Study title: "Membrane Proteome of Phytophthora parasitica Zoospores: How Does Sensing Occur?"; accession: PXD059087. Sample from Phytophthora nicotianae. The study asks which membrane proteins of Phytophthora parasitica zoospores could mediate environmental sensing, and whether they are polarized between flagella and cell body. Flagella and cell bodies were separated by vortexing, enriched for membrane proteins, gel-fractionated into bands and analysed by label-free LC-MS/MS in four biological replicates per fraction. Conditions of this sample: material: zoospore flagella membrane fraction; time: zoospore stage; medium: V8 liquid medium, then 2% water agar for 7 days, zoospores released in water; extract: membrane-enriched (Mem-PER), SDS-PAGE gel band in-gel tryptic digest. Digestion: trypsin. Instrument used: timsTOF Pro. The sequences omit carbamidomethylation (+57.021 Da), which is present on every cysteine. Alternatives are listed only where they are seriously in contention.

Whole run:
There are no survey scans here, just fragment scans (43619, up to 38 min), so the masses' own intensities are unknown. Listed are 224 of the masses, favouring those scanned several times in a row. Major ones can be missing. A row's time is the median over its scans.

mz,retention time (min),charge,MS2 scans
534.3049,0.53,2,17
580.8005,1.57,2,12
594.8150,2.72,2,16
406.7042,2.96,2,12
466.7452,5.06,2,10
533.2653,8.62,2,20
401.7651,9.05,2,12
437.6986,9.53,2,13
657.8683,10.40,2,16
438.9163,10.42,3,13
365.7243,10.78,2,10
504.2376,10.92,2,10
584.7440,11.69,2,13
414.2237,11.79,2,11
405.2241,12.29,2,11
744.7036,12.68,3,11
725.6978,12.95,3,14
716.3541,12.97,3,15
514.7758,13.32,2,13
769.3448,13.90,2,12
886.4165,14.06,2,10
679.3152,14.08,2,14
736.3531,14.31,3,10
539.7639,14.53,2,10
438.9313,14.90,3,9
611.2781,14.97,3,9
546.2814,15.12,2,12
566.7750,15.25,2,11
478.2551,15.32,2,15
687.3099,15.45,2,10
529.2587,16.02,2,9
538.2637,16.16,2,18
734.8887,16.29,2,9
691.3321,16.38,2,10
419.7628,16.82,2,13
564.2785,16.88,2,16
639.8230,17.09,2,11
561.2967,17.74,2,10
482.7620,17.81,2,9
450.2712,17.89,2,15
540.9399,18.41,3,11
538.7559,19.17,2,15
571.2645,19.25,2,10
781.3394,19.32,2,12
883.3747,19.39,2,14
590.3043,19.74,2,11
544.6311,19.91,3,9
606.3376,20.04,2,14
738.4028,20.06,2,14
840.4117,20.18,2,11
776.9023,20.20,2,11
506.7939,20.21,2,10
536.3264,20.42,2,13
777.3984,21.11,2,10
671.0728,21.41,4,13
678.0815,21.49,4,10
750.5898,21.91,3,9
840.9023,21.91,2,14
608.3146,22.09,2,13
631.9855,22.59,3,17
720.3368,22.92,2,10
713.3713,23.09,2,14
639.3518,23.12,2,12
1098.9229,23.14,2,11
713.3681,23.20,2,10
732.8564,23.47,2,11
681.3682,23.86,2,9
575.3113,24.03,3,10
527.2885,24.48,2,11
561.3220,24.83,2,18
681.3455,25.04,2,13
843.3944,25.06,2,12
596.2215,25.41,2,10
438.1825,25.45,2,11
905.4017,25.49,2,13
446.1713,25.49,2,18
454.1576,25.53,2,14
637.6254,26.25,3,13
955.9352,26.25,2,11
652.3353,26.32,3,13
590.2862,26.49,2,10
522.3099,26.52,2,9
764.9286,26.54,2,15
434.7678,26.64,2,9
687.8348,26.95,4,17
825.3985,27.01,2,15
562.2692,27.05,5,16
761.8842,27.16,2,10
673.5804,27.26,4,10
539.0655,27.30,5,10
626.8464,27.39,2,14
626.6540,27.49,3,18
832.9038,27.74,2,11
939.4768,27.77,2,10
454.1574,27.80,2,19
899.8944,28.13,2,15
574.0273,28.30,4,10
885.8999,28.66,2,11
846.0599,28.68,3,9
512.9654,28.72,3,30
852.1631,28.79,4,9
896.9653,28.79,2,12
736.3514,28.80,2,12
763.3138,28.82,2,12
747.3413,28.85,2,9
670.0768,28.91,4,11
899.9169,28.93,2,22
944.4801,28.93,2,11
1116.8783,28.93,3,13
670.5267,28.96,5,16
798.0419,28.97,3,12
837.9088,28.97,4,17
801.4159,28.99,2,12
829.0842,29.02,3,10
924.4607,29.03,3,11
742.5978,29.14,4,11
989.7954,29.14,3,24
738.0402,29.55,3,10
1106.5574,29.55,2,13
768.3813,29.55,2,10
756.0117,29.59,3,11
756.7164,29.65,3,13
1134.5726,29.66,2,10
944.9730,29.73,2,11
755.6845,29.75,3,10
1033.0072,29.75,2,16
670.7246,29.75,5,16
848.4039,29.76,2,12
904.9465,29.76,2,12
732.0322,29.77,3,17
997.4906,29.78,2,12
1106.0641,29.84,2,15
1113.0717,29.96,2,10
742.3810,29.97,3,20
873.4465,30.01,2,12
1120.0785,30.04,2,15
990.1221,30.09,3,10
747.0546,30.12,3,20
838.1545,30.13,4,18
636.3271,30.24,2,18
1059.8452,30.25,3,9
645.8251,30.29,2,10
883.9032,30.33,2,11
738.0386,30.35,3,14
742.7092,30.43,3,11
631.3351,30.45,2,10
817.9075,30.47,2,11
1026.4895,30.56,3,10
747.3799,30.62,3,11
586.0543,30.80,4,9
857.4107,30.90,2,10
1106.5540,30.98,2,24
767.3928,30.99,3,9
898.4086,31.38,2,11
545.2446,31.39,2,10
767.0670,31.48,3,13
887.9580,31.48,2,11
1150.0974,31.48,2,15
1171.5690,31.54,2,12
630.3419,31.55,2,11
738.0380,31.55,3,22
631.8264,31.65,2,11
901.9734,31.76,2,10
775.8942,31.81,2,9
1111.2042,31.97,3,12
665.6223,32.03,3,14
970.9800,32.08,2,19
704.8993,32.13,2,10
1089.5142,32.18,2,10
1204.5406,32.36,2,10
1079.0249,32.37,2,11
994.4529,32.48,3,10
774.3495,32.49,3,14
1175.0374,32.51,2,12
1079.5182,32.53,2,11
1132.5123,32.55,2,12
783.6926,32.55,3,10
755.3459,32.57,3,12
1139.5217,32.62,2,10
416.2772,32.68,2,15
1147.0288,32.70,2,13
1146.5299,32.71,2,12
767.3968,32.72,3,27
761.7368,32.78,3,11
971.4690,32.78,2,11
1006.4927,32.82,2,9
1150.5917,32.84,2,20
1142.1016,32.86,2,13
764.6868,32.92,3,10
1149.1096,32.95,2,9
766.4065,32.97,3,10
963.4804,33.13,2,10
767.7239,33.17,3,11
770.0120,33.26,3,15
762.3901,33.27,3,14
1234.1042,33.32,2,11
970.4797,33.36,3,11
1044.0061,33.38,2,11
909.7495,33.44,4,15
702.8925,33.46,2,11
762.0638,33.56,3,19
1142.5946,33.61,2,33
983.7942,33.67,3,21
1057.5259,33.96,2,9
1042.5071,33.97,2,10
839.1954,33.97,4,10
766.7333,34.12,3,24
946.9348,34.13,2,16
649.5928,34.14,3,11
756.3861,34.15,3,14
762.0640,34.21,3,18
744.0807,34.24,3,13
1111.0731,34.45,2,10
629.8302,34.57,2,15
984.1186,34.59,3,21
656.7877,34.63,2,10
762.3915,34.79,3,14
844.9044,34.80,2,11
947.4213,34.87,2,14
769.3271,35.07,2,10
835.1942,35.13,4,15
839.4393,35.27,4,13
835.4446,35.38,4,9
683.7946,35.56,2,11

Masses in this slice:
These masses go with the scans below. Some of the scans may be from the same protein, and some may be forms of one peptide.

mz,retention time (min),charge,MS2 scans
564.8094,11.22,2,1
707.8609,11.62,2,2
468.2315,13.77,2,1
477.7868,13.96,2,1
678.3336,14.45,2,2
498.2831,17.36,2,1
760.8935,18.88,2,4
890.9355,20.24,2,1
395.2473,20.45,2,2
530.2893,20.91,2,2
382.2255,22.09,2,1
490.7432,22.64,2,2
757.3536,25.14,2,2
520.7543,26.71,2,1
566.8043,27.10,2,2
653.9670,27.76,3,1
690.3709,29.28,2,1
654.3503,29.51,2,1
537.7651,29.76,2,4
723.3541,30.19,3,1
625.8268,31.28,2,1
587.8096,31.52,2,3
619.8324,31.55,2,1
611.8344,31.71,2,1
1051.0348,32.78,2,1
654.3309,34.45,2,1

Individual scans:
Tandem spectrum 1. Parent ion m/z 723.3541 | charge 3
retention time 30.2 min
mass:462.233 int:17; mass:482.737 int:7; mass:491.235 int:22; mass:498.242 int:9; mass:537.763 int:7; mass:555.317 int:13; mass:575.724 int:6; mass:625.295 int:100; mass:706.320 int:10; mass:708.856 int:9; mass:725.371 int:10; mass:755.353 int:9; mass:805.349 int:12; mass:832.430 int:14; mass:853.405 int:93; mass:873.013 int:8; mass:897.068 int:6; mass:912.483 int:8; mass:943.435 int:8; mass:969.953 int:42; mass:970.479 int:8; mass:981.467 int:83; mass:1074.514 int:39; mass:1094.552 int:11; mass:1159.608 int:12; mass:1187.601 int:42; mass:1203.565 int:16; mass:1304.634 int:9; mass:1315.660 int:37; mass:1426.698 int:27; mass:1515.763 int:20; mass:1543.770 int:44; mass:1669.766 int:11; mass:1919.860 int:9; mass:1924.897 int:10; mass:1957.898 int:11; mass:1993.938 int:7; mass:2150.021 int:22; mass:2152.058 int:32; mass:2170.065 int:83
ID: TKPEVFENELQEVYSAER, 90%
Labelled peaks:
m/z 462.233: y4
m/z 491.235: y8²⁺
m/z 537.763: b9²⁺
m/z 555.317: b5
m/z 625.295: y5
m/z 853.405: y7
m/z 969.953: y16²⁺
m/z 981.467: y8
m/z 1074.514: b9
m/z 1094.552: y9
m/z 1159.608: a10
m/z 1187.601: b10
m/z 1315.660: b11
m/z 1426.698: b12-H2O
m/z 1543.770: b13
m/z 1993.938: b17

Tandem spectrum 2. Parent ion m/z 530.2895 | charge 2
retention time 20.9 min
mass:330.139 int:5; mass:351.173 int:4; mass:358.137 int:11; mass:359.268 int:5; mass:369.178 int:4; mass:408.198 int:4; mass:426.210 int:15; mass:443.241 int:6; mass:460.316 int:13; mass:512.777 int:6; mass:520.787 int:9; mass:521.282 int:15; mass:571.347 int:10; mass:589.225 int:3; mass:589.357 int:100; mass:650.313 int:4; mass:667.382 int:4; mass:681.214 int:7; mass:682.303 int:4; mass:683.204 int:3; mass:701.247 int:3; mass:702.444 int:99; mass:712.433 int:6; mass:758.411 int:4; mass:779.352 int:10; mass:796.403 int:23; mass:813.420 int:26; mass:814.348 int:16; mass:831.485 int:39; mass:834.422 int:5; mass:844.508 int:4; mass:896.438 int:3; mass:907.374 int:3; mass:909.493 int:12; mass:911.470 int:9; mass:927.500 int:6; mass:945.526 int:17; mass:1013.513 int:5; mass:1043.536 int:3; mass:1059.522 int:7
ID: GGNEIETLVK, 99%
Labelled peaks:
m/z 330.139: a4
m/z 358.137: b4
m/z 359.268: y3
m/z 460.316: y4
m/z 521.282: precursor-H2O²⁺
m/z 571.347: y5-H2O
m/z 589.357: y5
m/z 702.444: y6
m/z 831.485: y7
m/z 896.438: b9-NH3
m/z 945.526: y8

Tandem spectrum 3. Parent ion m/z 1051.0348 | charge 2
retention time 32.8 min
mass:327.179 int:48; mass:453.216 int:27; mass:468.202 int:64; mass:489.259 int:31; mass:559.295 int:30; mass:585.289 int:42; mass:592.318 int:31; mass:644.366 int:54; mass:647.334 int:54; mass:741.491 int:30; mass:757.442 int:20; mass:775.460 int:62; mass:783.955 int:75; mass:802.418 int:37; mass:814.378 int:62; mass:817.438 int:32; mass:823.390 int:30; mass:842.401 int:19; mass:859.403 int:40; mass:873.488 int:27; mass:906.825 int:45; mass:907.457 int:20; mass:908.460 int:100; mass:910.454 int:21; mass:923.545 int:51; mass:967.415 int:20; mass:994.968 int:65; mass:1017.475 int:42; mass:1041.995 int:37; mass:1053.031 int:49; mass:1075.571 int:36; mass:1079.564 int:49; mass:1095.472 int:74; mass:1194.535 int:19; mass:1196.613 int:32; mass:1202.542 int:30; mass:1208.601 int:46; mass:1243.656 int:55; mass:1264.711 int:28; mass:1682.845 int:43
ID: no reliable match

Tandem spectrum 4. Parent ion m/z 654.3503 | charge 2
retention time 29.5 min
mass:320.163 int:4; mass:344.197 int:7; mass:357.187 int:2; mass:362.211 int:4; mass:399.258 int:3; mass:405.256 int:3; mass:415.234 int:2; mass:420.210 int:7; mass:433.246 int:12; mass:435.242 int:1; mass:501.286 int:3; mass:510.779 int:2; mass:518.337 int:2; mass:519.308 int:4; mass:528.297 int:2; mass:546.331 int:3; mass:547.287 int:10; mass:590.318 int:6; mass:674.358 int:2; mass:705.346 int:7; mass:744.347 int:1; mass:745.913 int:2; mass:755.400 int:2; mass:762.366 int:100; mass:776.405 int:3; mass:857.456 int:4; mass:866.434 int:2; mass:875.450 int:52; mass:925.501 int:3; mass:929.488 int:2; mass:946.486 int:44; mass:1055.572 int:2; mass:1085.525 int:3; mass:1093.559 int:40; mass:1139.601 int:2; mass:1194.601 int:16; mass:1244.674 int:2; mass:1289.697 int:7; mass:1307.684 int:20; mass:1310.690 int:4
ID: ITFALGDAVSGEK, 99%
Labelled peaks:
m/z 320.163: int. TFA
m/z 344.197: b3-H2O
m/z 362.211: b3
m/z 415.234: b4-H2O
m/z 420.210: y4
m/z 433.246: b4
m/z 518.337: a5
m/z 546.331: b5
m/z 547.287: y11²⁺
m/z 590.318: y6
m/z 705.346: y7
m/z 744.347: y8-H2O
m/z 762.366: y8
m/z 875.450: y9
m/z 946.486: y10
m/z 1093.559: y11
m/z 1194.601: y12
m/z 1307.684: precursor

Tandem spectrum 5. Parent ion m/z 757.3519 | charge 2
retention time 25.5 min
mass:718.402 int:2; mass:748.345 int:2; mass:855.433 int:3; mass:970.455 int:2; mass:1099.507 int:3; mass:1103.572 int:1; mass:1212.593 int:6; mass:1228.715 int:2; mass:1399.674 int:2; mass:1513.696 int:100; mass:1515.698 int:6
ID: DWLEDHEEATLR, 90%
Labelled peaks:
m/z 748.345: precursor-H2O²⁺
m/z 855.433: y7
m/z 970.455: y8
m/z 1099.507: y9
m/z 1212.593: y10
m/z 1513.696: precursor

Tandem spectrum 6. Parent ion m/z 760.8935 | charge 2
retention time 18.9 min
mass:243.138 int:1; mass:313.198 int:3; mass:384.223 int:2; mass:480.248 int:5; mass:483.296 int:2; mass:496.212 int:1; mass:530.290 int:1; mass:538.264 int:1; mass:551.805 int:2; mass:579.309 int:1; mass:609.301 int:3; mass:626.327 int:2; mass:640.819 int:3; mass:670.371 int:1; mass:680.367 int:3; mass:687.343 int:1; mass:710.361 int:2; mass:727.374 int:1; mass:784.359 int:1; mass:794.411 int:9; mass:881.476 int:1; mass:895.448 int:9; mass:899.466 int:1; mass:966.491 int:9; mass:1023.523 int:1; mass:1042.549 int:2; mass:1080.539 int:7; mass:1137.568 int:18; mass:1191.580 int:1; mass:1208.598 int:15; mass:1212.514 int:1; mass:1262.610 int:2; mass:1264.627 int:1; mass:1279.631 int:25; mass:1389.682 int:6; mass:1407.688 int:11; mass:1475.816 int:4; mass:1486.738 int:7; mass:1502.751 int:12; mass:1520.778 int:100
ID: IQAAGNATNTVFDAK, 99%
Labelled peaks:
m/z 384.223: b4
m/z 480.248: y4
m/z 538.264: b6-NH3
m/z 579.309: y5
m/z 609.301: b7-NH3
m/z 626.327: b7
m/z 680.367: y6
m/z 727.374: b8
m/z 794.411: y7
m/z 895.448: y8
m/z 966.491: y9
m/z 1023.523: b11-H2O
m/z 1080.539: y10
m/z 1137.568: y11
m/z 1191.580: y12-NH3
m/z 1208.598: y12
m/z 1262.610: y13-NH3
m/z 1279.631: y13
m/z 1389.682: y14-H2O
m/z 1407.688: y14
m/z 1520.778: precursor

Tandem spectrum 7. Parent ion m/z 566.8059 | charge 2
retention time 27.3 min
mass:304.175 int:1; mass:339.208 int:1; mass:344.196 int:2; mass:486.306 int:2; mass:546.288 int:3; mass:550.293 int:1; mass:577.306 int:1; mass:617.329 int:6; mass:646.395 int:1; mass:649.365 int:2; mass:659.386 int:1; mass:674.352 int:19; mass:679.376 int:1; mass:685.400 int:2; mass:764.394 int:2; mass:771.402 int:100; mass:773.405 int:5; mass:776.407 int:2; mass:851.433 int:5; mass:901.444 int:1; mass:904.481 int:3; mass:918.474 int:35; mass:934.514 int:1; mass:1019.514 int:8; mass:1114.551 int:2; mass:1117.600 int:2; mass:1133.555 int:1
ID: LTFPGAIEER, 99%
Labelled peaks:
m/z 344.196: b3-H2O
m/z 546.288: y4
m/z 617.329: y5
m/z 674.352: y6
m/z 771.402: y7
m/z 901.444: y8-NH3
m/z 918.474: y8
m/z 1019.514: y9

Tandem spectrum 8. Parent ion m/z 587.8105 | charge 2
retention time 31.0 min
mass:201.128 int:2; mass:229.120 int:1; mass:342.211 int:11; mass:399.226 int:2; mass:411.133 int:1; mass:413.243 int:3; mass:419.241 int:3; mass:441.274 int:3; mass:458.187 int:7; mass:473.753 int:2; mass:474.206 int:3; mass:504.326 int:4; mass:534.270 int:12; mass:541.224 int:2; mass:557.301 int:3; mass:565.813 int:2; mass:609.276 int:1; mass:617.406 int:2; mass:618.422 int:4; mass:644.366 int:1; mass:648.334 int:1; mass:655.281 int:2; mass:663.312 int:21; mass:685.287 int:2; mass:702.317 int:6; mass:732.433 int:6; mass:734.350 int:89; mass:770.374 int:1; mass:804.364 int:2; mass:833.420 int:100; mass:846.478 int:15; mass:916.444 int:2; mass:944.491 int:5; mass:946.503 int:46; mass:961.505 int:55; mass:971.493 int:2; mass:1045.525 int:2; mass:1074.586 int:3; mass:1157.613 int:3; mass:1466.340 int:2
ID: DIIVAEDFPR, 99%
Labelled peaks:
m/z 229.120: b2
m/z 413.243: int. IVAE
m/z 419.241: y3
m/z 441.274: b4
m/z 473.753: y8²⁺
m/z 534.270: y4
m/z 663.312: y5
m/z 734.350: y6
m/z 833.420: y7
m/z 946.503: y8

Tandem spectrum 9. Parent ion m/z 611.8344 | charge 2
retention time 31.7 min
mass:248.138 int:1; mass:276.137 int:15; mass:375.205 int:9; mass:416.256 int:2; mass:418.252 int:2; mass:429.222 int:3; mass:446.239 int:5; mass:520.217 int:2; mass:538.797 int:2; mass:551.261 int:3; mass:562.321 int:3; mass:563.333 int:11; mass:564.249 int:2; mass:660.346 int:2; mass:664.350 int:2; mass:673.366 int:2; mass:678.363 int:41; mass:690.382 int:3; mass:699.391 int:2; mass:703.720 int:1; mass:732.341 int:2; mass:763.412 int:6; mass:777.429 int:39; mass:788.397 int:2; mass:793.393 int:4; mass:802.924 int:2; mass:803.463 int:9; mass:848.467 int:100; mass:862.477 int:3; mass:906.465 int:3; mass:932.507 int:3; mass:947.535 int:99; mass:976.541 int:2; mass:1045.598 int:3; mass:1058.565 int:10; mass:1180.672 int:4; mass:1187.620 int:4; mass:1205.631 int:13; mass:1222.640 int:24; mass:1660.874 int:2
ID: FQVAVDFVAAR, 99%
Labelled peaks:
m/z 248.138: a2
m/z 276.137: b2
m/z 375.205: b3
m/z 416.256: y4
m/z 429.222: b4-NH3
m/z 446.239: b4
m/z 563.333: y5
m/z 660.346: b6
m/z 678.363: y6
m/z 777.429: y7
m/z 848.467: y8
m/z 906.465: b8
m/z 947.535: y9
m/z 1058.565: y10-NH3

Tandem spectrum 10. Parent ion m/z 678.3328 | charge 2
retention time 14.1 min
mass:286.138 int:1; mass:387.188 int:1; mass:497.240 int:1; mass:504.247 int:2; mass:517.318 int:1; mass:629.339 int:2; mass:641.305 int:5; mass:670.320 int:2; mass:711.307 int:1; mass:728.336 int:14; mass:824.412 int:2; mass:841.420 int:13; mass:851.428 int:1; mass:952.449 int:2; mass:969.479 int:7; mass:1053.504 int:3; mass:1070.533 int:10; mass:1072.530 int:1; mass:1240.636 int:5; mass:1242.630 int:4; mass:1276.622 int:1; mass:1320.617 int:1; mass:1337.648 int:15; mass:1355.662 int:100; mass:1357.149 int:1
ID: DGLTQLSHAEER, 99%
Labelled peaks:
m/z 286.138: b3
m/z 387.188: b4
m/z 497.240: b5-H2O
m/z 504.247: y4
m/z 641.305: y5
m/z 711.307: y6-NH3
m/z 728.336: y6
m/z 841.420: y7
m/z 952.449: y8-NH3
m/z 969.479: y8
m/z 1053.504: y9-NH3
m/z 1070.533: y9
m/z 1240.636: y11
m/z 1355.662: precursor

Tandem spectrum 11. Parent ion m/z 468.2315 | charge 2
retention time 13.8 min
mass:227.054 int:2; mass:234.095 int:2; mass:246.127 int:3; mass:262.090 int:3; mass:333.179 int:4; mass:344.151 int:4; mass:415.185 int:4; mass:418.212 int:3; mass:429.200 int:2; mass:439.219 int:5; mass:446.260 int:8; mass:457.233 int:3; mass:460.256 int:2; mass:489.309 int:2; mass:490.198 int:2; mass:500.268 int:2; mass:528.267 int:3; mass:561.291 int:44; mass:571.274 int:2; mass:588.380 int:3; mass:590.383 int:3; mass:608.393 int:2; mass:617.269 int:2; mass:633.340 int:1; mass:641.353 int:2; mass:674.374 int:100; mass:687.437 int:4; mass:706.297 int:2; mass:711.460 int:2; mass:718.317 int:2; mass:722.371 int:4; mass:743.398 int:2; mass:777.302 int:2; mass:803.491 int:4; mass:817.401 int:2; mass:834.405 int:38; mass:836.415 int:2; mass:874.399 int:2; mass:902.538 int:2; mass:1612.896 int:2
ID: TCIDLDAK, 99%
Labelled peaks:
m/z 234.095: a2
m/z 262.090: b2
m/z 333.179: y3
m/z 415.185: int. DLDA
m/z 446.260: y4
m/z 457.233: int. IDLD
m/z 490.198: b4
m/z 561.291: y5
m/z 674.374: y6
m/z 718.317: b6
m/z 834.405: y7

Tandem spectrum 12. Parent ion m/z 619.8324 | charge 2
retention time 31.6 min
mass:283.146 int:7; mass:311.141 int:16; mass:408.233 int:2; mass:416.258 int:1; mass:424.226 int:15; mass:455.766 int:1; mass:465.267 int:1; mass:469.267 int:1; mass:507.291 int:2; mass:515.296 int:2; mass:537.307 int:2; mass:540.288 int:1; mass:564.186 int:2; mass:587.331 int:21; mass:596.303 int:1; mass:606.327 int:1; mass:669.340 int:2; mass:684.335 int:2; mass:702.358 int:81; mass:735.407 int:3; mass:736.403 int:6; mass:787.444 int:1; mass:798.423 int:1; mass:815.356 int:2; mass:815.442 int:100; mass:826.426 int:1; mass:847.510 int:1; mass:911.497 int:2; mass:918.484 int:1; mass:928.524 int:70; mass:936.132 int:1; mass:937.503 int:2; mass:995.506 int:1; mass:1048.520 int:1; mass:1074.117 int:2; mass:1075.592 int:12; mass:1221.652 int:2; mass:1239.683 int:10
ID: YFLLDGNQLR, 99%
Labelled peaks:
m/z 283.146: a2
m/z 311.141: b2
m/z 416.258: y3
m/z 424.226: b3
m/z 455.766: y8-H2O²⁺
m/z 537.307: b4
m/z 587.331: y5
m/z 702.358: y6
m/z 798.423: y7-NH3
m/z 815.442: y7
m/z 911.497: y8-NH3
m/z 928.524: y8
m/z 1075.592: y9

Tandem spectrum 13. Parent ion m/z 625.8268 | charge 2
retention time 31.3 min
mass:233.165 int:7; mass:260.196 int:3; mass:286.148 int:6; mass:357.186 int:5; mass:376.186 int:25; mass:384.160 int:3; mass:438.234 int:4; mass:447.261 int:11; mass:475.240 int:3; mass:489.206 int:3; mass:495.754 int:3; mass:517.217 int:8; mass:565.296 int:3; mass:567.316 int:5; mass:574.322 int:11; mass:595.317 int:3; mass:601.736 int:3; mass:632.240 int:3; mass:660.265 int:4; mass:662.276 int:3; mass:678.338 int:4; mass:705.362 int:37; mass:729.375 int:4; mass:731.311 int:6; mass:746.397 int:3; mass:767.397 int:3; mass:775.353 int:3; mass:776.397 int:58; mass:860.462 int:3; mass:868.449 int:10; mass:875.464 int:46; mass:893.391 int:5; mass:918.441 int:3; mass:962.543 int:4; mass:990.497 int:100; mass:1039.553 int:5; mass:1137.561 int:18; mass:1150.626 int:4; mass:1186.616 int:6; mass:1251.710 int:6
ID: LFDVAMQDAIK, 99%
Labelled peaks:
m/z 233.165: a2
m/z 260.196: y2
m/z 376.186: b3
m/z 438.234: y8²⁺
m/z 495.754: y9²⁺
m/z 574.322: y5
m/z 705.362: y6
m/z 776.397: y7
m/z 875.464: y8
m/z 990.497: y9
m/z 1137.561: y10

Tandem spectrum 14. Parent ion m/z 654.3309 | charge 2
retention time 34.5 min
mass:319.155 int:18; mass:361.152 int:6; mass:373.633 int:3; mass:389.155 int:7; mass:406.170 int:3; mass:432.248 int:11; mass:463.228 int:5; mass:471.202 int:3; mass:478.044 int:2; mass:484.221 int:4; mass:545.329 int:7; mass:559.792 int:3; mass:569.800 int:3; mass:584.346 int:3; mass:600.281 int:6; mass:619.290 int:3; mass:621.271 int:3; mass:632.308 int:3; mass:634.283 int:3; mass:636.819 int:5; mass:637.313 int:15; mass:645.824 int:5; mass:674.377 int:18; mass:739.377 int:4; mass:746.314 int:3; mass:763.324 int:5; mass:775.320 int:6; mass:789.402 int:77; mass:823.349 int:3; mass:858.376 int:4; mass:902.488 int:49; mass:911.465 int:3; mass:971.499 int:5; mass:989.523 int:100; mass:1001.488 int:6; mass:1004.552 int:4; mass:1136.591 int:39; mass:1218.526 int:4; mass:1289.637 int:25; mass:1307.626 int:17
ID: GNFSLDEILGDK, 99%
Labelled peaks:
m/z 319.155: y3
m/z 406.170: b4
m/z 432.248: y4
m/z 545.329: y5
m/z 559.792: y10-H2O²⁺
m/z 634.283: b6
m/z 645.824: precursor-NH3²⁺
m/z 674.377: y6
m/z 746.314: b7-NH3
m/z 763.324: b7
m/z 789.402: y7
m/z 902.488: y8
m/z 971.499: b9-H2O
m/z 989.523: y9
m/z 1136.591: y10

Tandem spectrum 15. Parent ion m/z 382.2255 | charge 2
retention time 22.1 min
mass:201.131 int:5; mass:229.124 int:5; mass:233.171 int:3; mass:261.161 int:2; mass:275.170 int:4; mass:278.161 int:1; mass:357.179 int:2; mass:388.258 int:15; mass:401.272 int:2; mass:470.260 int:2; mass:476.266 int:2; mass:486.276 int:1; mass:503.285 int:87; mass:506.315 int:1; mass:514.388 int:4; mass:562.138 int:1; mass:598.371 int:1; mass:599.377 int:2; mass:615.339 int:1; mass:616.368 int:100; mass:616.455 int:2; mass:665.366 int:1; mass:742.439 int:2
ID: FLDLGAK, 85%; alternatively other, 15%
Labelled peaks:
m/z 261.161: b2
m/z 275.170: y3
m/z 357.179: int. DLGA
m/z 388.258: y4
m/z 503.285: y5
m/z 616.368: y6

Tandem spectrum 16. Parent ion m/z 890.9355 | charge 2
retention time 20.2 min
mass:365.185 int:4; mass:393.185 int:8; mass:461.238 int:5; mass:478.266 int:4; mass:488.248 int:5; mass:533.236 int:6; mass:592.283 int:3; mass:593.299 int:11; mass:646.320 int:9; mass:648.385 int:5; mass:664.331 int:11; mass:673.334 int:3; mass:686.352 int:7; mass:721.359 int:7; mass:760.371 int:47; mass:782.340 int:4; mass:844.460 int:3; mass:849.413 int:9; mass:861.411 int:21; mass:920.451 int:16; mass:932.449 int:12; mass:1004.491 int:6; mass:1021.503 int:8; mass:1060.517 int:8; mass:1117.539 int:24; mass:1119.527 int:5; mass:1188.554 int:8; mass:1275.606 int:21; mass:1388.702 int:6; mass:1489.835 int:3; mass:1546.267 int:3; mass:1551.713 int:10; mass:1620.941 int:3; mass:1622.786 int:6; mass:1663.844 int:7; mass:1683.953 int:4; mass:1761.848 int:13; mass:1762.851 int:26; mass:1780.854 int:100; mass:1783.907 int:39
ID: SAAYLSAGQATPAMQDAK, 99%
Labelled peaks:
m/z 365.185: a4
m/z 393.185: b4
m/z 461.238: y4
m/z 488.248: b5-H2O
m/z 592.283: y5
m/z 593.299: b6
m/z 646.320: b7-H2O
m/z 664.331: b7
m/z 721.359: b8
m/z 760.371: y7
m/z 849.413: b9
m/z 861.411: y8
m/z 920.451: b10
m/z 932.449: y9
m/z 1004.491: b11-NH3
m/z 1021.503: b11
m/z 1060.517: y10
m/z 1117.539: y11
m/z 1188.554: y12
m/z 1275.606: y13
m/z 1388.702: y14
m/z 1622.786: y16
m/z 1780.854: precursor

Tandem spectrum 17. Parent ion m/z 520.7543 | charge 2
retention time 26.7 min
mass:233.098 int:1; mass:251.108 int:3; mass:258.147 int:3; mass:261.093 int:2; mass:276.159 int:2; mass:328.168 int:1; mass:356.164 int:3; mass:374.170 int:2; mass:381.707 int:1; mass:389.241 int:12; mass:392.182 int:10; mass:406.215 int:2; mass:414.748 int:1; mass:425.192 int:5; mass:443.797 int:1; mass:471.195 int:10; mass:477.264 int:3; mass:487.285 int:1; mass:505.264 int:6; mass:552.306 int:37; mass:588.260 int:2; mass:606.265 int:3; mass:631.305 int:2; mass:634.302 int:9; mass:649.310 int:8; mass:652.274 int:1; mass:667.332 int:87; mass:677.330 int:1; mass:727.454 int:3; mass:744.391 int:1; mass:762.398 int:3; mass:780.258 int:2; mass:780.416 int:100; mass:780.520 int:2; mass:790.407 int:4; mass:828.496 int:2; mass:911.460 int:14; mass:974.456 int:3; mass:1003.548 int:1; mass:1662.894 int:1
ID: EMLDYLEK, 99%
Labelled peaks:
m/z 233.098: a2
m/z 258.147: y2-H2O
m/z 261.093: b2
m/z 276.159: y2
m/z 356.164: b3-H2O
m/z 374.170: b3
m/z 381.707: y6-H2O²⁺
m/z 389.241: y3
m/z 392.182: int. LDY
m/z 471.195: b4-H2O
m/z 552.306: y4
m/z 649.310: y5-H2O
m/z 652.274: b5
m/z 667.332: y5
m/z 762.398: y6-H2O
m/z 780.416: y6
m/z 911.460: y7

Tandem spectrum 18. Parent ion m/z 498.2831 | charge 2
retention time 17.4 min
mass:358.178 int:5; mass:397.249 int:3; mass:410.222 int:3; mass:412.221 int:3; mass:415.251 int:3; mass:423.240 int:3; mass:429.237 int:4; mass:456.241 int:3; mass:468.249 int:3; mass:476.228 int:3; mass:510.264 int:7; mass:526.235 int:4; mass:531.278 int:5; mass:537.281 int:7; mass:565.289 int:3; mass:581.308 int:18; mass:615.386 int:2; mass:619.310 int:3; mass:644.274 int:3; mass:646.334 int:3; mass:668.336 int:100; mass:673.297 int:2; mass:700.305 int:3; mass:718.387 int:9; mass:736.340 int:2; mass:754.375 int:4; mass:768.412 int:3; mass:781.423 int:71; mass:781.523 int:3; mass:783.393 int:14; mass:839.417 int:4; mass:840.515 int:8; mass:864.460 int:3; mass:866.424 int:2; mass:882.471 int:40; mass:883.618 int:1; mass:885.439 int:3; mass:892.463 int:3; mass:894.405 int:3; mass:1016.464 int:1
ID: ITLSATYAR, 99%
Labelled peaks:
m/z 397.249: b4-H2O
m/z 415.251: b4
m/z 510.264: y4
m/z 581.308: y5
m/z 668.336: y6
m/z 781.423: y7
m/z 864.460: y8-H2O
m/z 882.471: y8

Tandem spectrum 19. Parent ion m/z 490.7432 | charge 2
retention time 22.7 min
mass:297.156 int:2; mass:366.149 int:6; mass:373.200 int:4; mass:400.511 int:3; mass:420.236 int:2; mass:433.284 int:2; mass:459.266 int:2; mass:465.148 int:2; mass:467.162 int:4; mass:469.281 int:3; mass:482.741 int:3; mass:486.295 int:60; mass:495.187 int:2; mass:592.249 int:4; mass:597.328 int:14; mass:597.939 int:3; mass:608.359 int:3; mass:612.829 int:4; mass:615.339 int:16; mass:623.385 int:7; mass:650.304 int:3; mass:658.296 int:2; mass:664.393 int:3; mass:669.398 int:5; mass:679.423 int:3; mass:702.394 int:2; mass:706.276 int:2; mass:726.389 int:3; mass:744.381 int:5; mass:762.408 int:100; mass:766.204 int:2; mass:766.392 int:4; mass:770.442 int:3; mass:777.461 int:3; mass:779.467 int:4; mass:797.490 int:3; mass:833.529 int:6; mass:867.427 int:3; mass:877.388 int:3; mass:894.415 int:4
ID: SMFEPIKE, 98%
Labelled peaks:
m/z 366.149: b3
m/z 373.200: y6-NH3²⁺
m/z 486.295: y4
m/z 495.187: b4
m/z 592.249: b5
m/z 597.328: y5-H2O
m/z 615.339: y5
m/z 762.408: y6

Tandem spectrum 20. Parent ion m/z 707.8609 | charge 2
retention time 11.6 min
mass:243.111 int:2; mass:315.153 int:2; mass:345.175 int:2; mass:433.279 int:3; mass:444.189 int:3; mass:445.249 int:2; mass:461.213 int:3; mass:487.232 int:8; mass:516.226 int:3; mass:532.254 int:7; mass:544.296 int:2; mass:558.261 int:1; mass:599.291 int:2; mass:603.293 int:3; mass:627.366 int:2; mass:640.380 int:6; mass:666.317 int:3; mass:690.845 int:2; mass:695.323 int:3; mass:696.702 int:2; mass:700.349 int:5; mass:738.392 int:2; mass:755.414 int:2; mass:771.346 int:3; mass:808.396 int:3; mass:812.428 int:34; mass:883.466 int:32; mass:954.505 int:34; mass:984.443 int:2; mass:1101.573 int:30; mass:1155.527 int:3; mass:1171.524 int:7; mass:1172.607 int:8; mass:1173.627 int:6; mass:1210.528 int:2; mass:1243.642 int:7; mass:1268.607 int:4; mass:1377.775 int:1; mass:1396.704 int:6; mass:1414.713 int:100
ID: GNAAFAAGDHATAIK, 99%
Labelled peaks:
m/z 243.111: b3
m/z 444.189: b5-NH3
m/z 461.213: b5
m/z 532.254: b6
m/z 603.293: b7
m/z 640.380: y6
m/z 738.392: y7-NH3
m/z 755.414: y7
m/z 812.428: y8
m/z 883.466: y9
m/z 954.505: y10
m/z 1101.573: y11
m/z 1155.527: b13
m/z 1172.607: y12
m/z 1243.642: y13
m/z 1268.607: b14
m/z 1414.713: precursor

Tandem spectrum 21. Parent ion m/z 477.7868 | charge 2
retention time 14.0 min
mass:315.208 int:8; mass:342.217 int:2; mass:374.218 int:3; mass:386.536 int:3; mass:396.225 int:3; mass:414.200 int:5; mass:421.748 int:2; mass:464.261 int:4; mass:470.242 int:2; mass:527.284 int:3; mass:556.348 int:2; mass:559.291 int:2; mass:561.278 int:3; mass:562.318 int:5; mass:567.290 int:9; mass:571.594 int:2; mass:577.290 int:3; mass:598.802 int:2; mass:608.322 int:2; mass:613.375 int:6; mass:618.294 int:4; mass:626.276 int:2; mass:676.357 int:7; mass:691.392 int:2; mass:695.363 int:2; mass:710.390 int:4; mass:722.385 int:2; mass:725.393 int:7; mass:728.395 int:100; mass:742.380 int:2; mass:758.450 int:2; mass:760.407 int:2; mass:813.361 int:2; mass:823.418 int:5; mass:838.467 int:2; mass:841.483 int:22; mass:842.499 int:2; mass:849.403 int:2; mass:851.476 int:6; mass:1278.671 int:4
ID: IIN(+0.98)GQIPAK, 99%
Labelled peaks:
m/z 315.208: y3
m/z 396.225: int. GQIP
m/z 414.200: int. IN(+0.98)GQ
m/z 527.284: b5
m/z 556.348: y5
m/z 613.375: y6
m/z 728.395: y7
m/z 841.483: y8

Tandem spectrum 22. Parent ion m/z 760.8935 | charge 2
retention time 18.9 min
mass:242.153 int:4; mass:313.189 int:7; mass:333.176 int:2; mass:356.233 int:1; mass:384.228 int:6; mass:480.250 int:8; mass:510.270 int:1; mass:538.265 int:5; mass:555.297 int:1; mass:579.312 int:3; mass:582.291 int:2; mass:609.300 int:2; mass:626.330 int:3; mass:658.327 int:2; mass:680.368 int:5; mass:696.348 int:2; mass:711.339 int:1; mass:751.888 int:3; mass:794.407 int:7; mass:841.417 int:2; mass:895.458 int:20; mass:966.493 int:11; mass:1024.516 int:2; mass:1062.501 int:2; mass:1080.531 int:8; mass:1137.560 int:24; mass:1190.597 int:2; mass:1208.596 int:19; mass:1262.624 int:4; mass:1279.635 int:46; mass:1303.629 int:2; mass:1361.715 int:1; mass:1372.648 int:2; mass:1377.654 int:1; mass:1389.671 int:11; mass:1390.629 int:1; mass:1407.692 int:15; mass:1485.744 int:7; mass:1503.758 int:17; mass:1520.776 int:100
Same precursor as scan 6 and at about the same time. Shared peaks include scan 6's y7, y8, y9, y10, y11, y12, y13 and y14.
ID: IQAAGNATNTVFDAK, 99%
Labelled peaks:
m/z 242.153: b2
m/z 313.189: b3
m/z 333.176: y3
m/z 356.233: a4
m/z 384.228: b4
m/z 480.250: y4
m/z 538.265: b6-NH3
m/z 555.297: b6
m/z 579.312: y5
m/z 609.300: b7-NH3
m/z 626.330: b7
m/z 680.368: y6
m/z 751.888: precursor-H2O²⁺
m/z 794.407: y7
m/z 841.417: b9
m/z 895.458: y8
m/z 966.493: y9
m/z 1024.516: b11-NH3
m/z 1062.501: y10-H2O
m/z 1080.531: y10
m/z 1137.560: y11
m/z 1190.597: y12-H2O
m/z 1208.596: y12
m/z 1262.624: y13-NH3
m/z 1279.635: y13
m/z 1303.629: b13
m/z 1389.671: y14-H2O
m/z 1407.692: y14
m/z 1520.776: precursor

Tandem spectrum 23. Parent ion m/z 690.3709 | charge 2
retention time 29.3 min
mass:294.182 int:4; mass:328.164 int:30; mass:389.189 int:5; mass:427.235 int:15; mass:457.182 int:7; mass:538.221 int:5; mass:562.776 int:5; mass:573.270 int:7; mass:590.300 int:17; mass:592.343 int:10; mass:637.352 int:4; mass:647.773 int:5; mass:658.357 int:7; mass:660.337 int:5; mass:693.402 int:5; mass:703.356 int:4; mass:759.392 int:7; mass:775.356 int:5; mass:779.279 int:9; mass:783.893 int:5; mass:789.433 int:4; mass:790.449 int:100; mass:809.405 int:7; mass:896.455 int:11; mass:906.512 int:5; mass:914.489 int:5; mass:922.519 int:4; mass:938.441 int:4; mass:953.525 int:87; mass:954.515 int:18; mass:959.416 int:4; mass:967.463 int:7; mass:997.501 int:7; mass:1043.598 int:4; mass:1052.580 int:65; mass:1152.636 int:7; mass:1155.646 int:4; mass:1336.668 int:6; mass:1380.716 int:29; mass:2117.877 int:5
ID: NNVVYPTAGGLFK, 99%
Labelled peaks:
m/z 294.182: y2
m/z 328.164: b3
m/z 427.235: b4
m/z 573.270: b5-NH3
m/z 590.300: b5
m/z 592.343: y6
m/z 693.402: y7
m/z 790.449: y8
m/z 953.525: y9
m/z 1052.580: y10

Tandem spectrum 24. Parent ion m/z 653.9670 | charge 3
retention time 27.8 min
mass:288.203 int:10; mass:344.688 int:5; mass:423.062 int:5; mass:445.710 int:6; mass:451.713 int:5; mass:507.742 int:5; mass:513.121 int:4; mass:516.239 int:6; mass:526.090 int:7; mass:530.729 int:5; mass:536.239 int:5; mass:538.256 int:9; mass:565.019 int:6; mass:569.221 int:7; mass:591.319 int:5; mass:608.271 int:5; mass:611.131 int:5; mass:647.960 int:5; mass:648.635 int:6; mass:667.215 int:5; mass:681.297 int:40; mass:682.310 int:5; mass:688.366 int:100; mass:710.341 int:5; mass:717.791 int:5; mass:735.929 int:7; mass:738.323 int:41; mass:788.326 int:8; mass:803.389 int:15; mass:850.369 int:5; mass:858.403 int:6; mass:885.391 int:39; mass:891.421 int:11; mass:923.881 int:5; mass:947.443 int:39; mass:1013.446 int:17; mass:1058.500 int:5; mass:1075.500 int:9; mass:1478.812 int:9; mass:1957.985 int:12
ID: HWEDIGFQGSDPSTDLR, 99%
Labelled peaks:
m/z 288.203: y2
m/z 344.688: y6²⁺
m/z 445.710: y8²⁺
m/z 538.256: y10²⁺
m/z 591.319: y5
m/z 647.960: precursor-H2O³⁺
m/z 681.297: b5
m/z 688.366: y6
m/z 738.323: b6
m/z 803.389: y7
m/z 885.391: b7
m/z 947.443: y9
m/z 1013.446: b8
m/z 1075.500: y10

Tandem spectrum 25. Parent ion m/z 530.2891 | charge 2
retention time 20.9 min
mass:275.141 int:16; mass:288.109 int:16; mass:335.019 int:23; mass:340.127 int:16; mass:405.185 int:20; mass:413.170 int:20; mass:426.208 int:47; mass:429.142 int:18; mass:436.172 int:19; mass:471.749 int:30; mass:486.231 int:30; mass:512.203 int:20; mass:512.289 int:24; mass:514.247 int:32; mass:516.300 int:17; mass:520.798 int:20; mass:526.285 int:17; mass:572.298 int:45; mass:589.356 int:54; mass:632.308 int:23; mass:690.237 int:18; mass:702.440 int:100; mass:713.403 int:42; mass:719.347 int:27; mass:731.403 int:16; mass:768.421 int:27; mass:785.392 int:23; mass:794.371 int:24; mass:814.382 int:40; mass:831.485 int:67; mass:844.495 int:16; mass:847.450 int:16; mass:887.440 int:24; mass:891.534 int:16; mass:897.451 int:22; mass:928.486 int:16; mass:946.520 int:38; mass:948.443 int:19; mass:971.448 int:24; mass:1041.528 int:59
Same precursor as scan 2 and at about the same time. Shared peaks include scan 2's y5, y6 and y7.
ID: GGNEIETLVK, 90%
Labelled peaks:
m/z 340.127: b4-H2O
m/z 589.356: y5
m/z 702.440: y6
m/z 814.382: b8
m/z 831.485: y7
m/z 928.486: y8-NH3

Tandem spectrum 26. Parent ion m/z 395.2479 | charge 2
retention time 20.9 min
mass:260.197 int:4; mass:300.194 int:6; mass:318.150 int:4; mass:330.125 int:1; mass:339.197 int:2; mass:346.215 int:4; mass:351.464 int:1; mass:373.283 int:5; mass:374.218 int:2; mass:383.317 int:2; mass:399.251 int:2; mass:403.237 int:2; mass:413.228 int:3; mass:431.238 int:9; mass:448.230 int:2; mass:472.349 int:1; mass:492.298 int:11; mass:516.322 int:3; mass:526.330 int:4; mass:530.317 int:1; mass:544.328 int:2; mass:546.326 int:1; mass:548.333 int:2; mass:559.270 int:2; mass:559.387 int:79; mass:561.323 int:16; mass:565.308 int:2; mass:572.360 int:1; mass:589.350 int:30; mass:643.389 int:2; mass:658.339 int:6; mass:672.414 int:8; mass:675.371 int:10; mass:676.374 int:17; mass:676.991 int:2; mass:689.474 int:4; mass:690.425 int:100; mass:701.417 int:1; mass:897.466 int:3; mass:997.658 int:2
ID: VMSVLIK, 99%
Labelled peaks:
m/z 260.197: y2
m/z 300.194: int. SVL
m/z 318.150: b3
m/z 373.283: y3
m/z 431.238: int. MSVL
m/z 472.349: y4
m/z 559.387: y5
m/z 643.389: b6
m/z 672.414: y6-H2O
m/z 690.425: y6

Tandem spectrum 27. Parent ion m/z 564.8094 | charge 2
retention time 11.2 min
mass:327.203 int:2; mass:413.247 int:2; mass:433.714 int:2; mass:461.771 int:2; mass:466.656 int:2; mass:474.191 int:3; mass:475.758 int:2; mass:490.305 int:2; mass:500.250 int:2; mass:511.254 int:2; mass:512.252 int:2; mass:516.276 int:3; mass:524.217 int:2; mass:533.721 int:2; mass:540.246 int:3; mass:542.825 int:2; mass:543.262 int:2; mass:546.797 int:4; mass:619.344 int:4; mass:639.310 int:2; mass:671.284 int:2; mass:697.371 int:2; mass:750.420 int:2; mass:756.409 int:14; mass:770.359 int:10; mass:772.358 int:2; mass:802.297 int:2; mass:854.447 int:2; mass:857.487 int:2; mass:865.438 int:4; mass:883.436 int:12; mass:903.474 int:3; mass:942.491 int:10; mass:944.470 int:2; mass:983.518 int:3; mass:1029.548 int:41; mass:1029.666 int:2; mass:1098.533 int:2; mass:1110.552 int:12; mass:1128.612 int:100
ID: VSSVHEMIVK, 99%
Labelled peaks:
m/z 490.305: y4
m/z 619.344: y5
m/z 639.310: b6
m/z 756.409: y6
m/z 770.359: b7
m/z 865.438: b8-H2O
m/z 883.436: b8
m/z 942.491: y8
m/z 1029.548: y9
m/z 1128.612: precursor

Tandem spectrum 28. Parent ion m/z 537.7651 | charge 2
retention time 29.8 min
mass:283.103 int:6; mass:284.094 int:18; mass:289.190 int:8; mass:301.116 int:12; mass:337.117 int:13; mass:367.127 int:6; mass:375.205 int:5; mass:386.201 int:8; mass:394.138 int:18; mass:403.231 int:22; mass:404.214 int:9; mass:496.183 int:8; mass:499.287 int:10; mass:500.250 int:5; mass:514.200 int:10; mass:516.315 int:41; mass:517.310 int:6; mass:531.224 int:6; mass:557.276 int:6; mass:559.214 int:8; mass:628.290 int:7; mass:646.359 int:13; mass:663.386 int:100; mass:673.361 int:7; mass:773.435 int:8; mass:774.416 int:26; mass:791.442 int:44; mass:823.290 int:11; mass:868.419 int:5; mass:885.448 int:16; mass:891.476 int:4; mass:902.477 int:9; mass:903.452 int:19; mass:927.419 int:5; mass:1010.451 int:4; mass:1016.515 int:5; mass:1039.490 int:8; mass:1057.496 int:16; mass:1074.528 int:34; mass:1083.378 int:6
ID: unknown

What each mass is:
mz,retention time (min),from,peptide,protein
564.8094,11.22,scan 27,VSSVHEMIVK,RGS domain-containing protein (W2KJF5)
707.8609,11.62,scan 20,GNAAFAAGDHATAIK,Uncharacterized protein (A0A0W8DCX8)
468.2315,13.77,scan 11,TCIDLDAK,Uncharacterized protein (A0A0W8DCX8)
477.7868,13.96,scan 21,IIN(+0.98)GQIPAK,14 kDa zinc-binding protein (W2M2E2)
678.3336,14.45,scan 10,DGLTQLSHAEER,14 kDa zinc-binding protein (W2M2E2)
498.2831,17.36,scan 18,ITLSATYAR,SAM50 protein SPAC17C9.06 (W2IDC6)
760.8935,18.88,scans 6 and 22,IQAAGNATNTVFDAK,Uncharacterized protein (A0A0W8DCX8)
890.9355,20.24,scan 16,SAAYLSAGQATPAMQDAK,Uncharacterized protein (A0A0W8DCX8)
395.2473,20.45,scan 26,VMSVLIK,Uncharacterized protein (A0A0W8DCX8)
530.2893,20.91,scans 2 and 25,GGNEIETLVK,RGS domain-containing protein (W2KJF5)
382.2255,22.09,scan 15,FLDLGAK,START domain-containing protein (A0A0W8C359)
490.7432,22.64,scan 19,SMFEPIKE,RGS domain-containing protein (W2KJF5)
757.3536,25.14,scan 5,DWLEDHEEATLR,Uncharacterized protein (A0A0W8DCX8)
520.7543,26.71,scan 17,EMLDYLEK,RGS domain-containing protein (W2KJF5)
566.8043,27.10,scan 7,LTFPGAIEER,ELMO domain-containing protein (W2GHM1)
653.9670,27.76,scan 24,HWEDIGFQGSDPSTDLR,ELMO domain-containing protein (W2GHM1)
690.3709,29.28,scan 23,NNVVYPTAGGLFK,SAM50 protein SPAC17C9.06 (W2IDC6)
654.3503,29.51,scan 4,ITFALGDAVSGEK,START domain-containing protein (A0A0W8C359)
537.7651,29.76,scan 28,unlabelled,-
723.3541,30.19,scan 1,TKPEVFENELQEVYSAER,SAM50 protein SPAC17C9.06 (W2IDC6)
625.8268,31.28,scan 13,LFDVAMQDAIK,RGS domain-containing protein (W2KJF5)
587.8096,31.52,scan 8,DIIVAEDFPR,ELMO domain-containing protein (W2GHM1)
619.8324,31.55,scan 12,YFLLDGNQLR,START domain-containing protein (A0A0W8C359)
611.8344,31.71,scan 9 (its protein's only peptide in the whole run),FQVAVDFVAAR,ACB domain-containing protein (W2NRI6) (rests on one peptide)
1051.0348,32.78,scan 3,unlabelled,-
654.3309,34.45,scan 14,GNFSLDEILGDK,RGS domain-containing protein (W2KJF5)

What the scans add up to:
- Scans 1, 18 and 23: 3 peptides of SAM50 protein SPAC17C9.06 (AM587_10012751, W2IDC6). These scans cover residues 36-53, 135-143 and 251-263 of its 463 residues.
- Scans 2, 13, 14, 17, 19, 25 and 27: 6 peptides of RGS domain-containing protein (L917_15525, W2KJF5). These scans cover residues 5-14, 125-135, 158-167, 194-205, 210-217 and 285-292 of its 339 residues.
- Scans 4, 12 and 15: 3 peptides of START domain-containing protein (AM587_10012155, A0A0W8C359). These scans cover residues 20-29, 72-84 and 91-97 of its 693 residues.
- Scans 5, 6, 11, 16, 20, 22 and 26: 6 peptides of Uncharacterized protein (AM588_10004895, A0A0W8DCX8). These scans cover residues 34-48, 68-93, 242-256, 599-605 and 760-771 of its 786 residues.
- Scans 7, 8 and 24: 3 peptides of ELMO domain-containing protein (L915_12148, W2GHM1). These scans cover residues 690-699, 711-720 and 762-778 of its 938 residues.
- Scans 10 and 21: 2 peptides of 14 kDa zinc-binding protein (AM587_10011100, W2M2E2). These scans cover residues 57-65 and 95-106 of its 163 residues.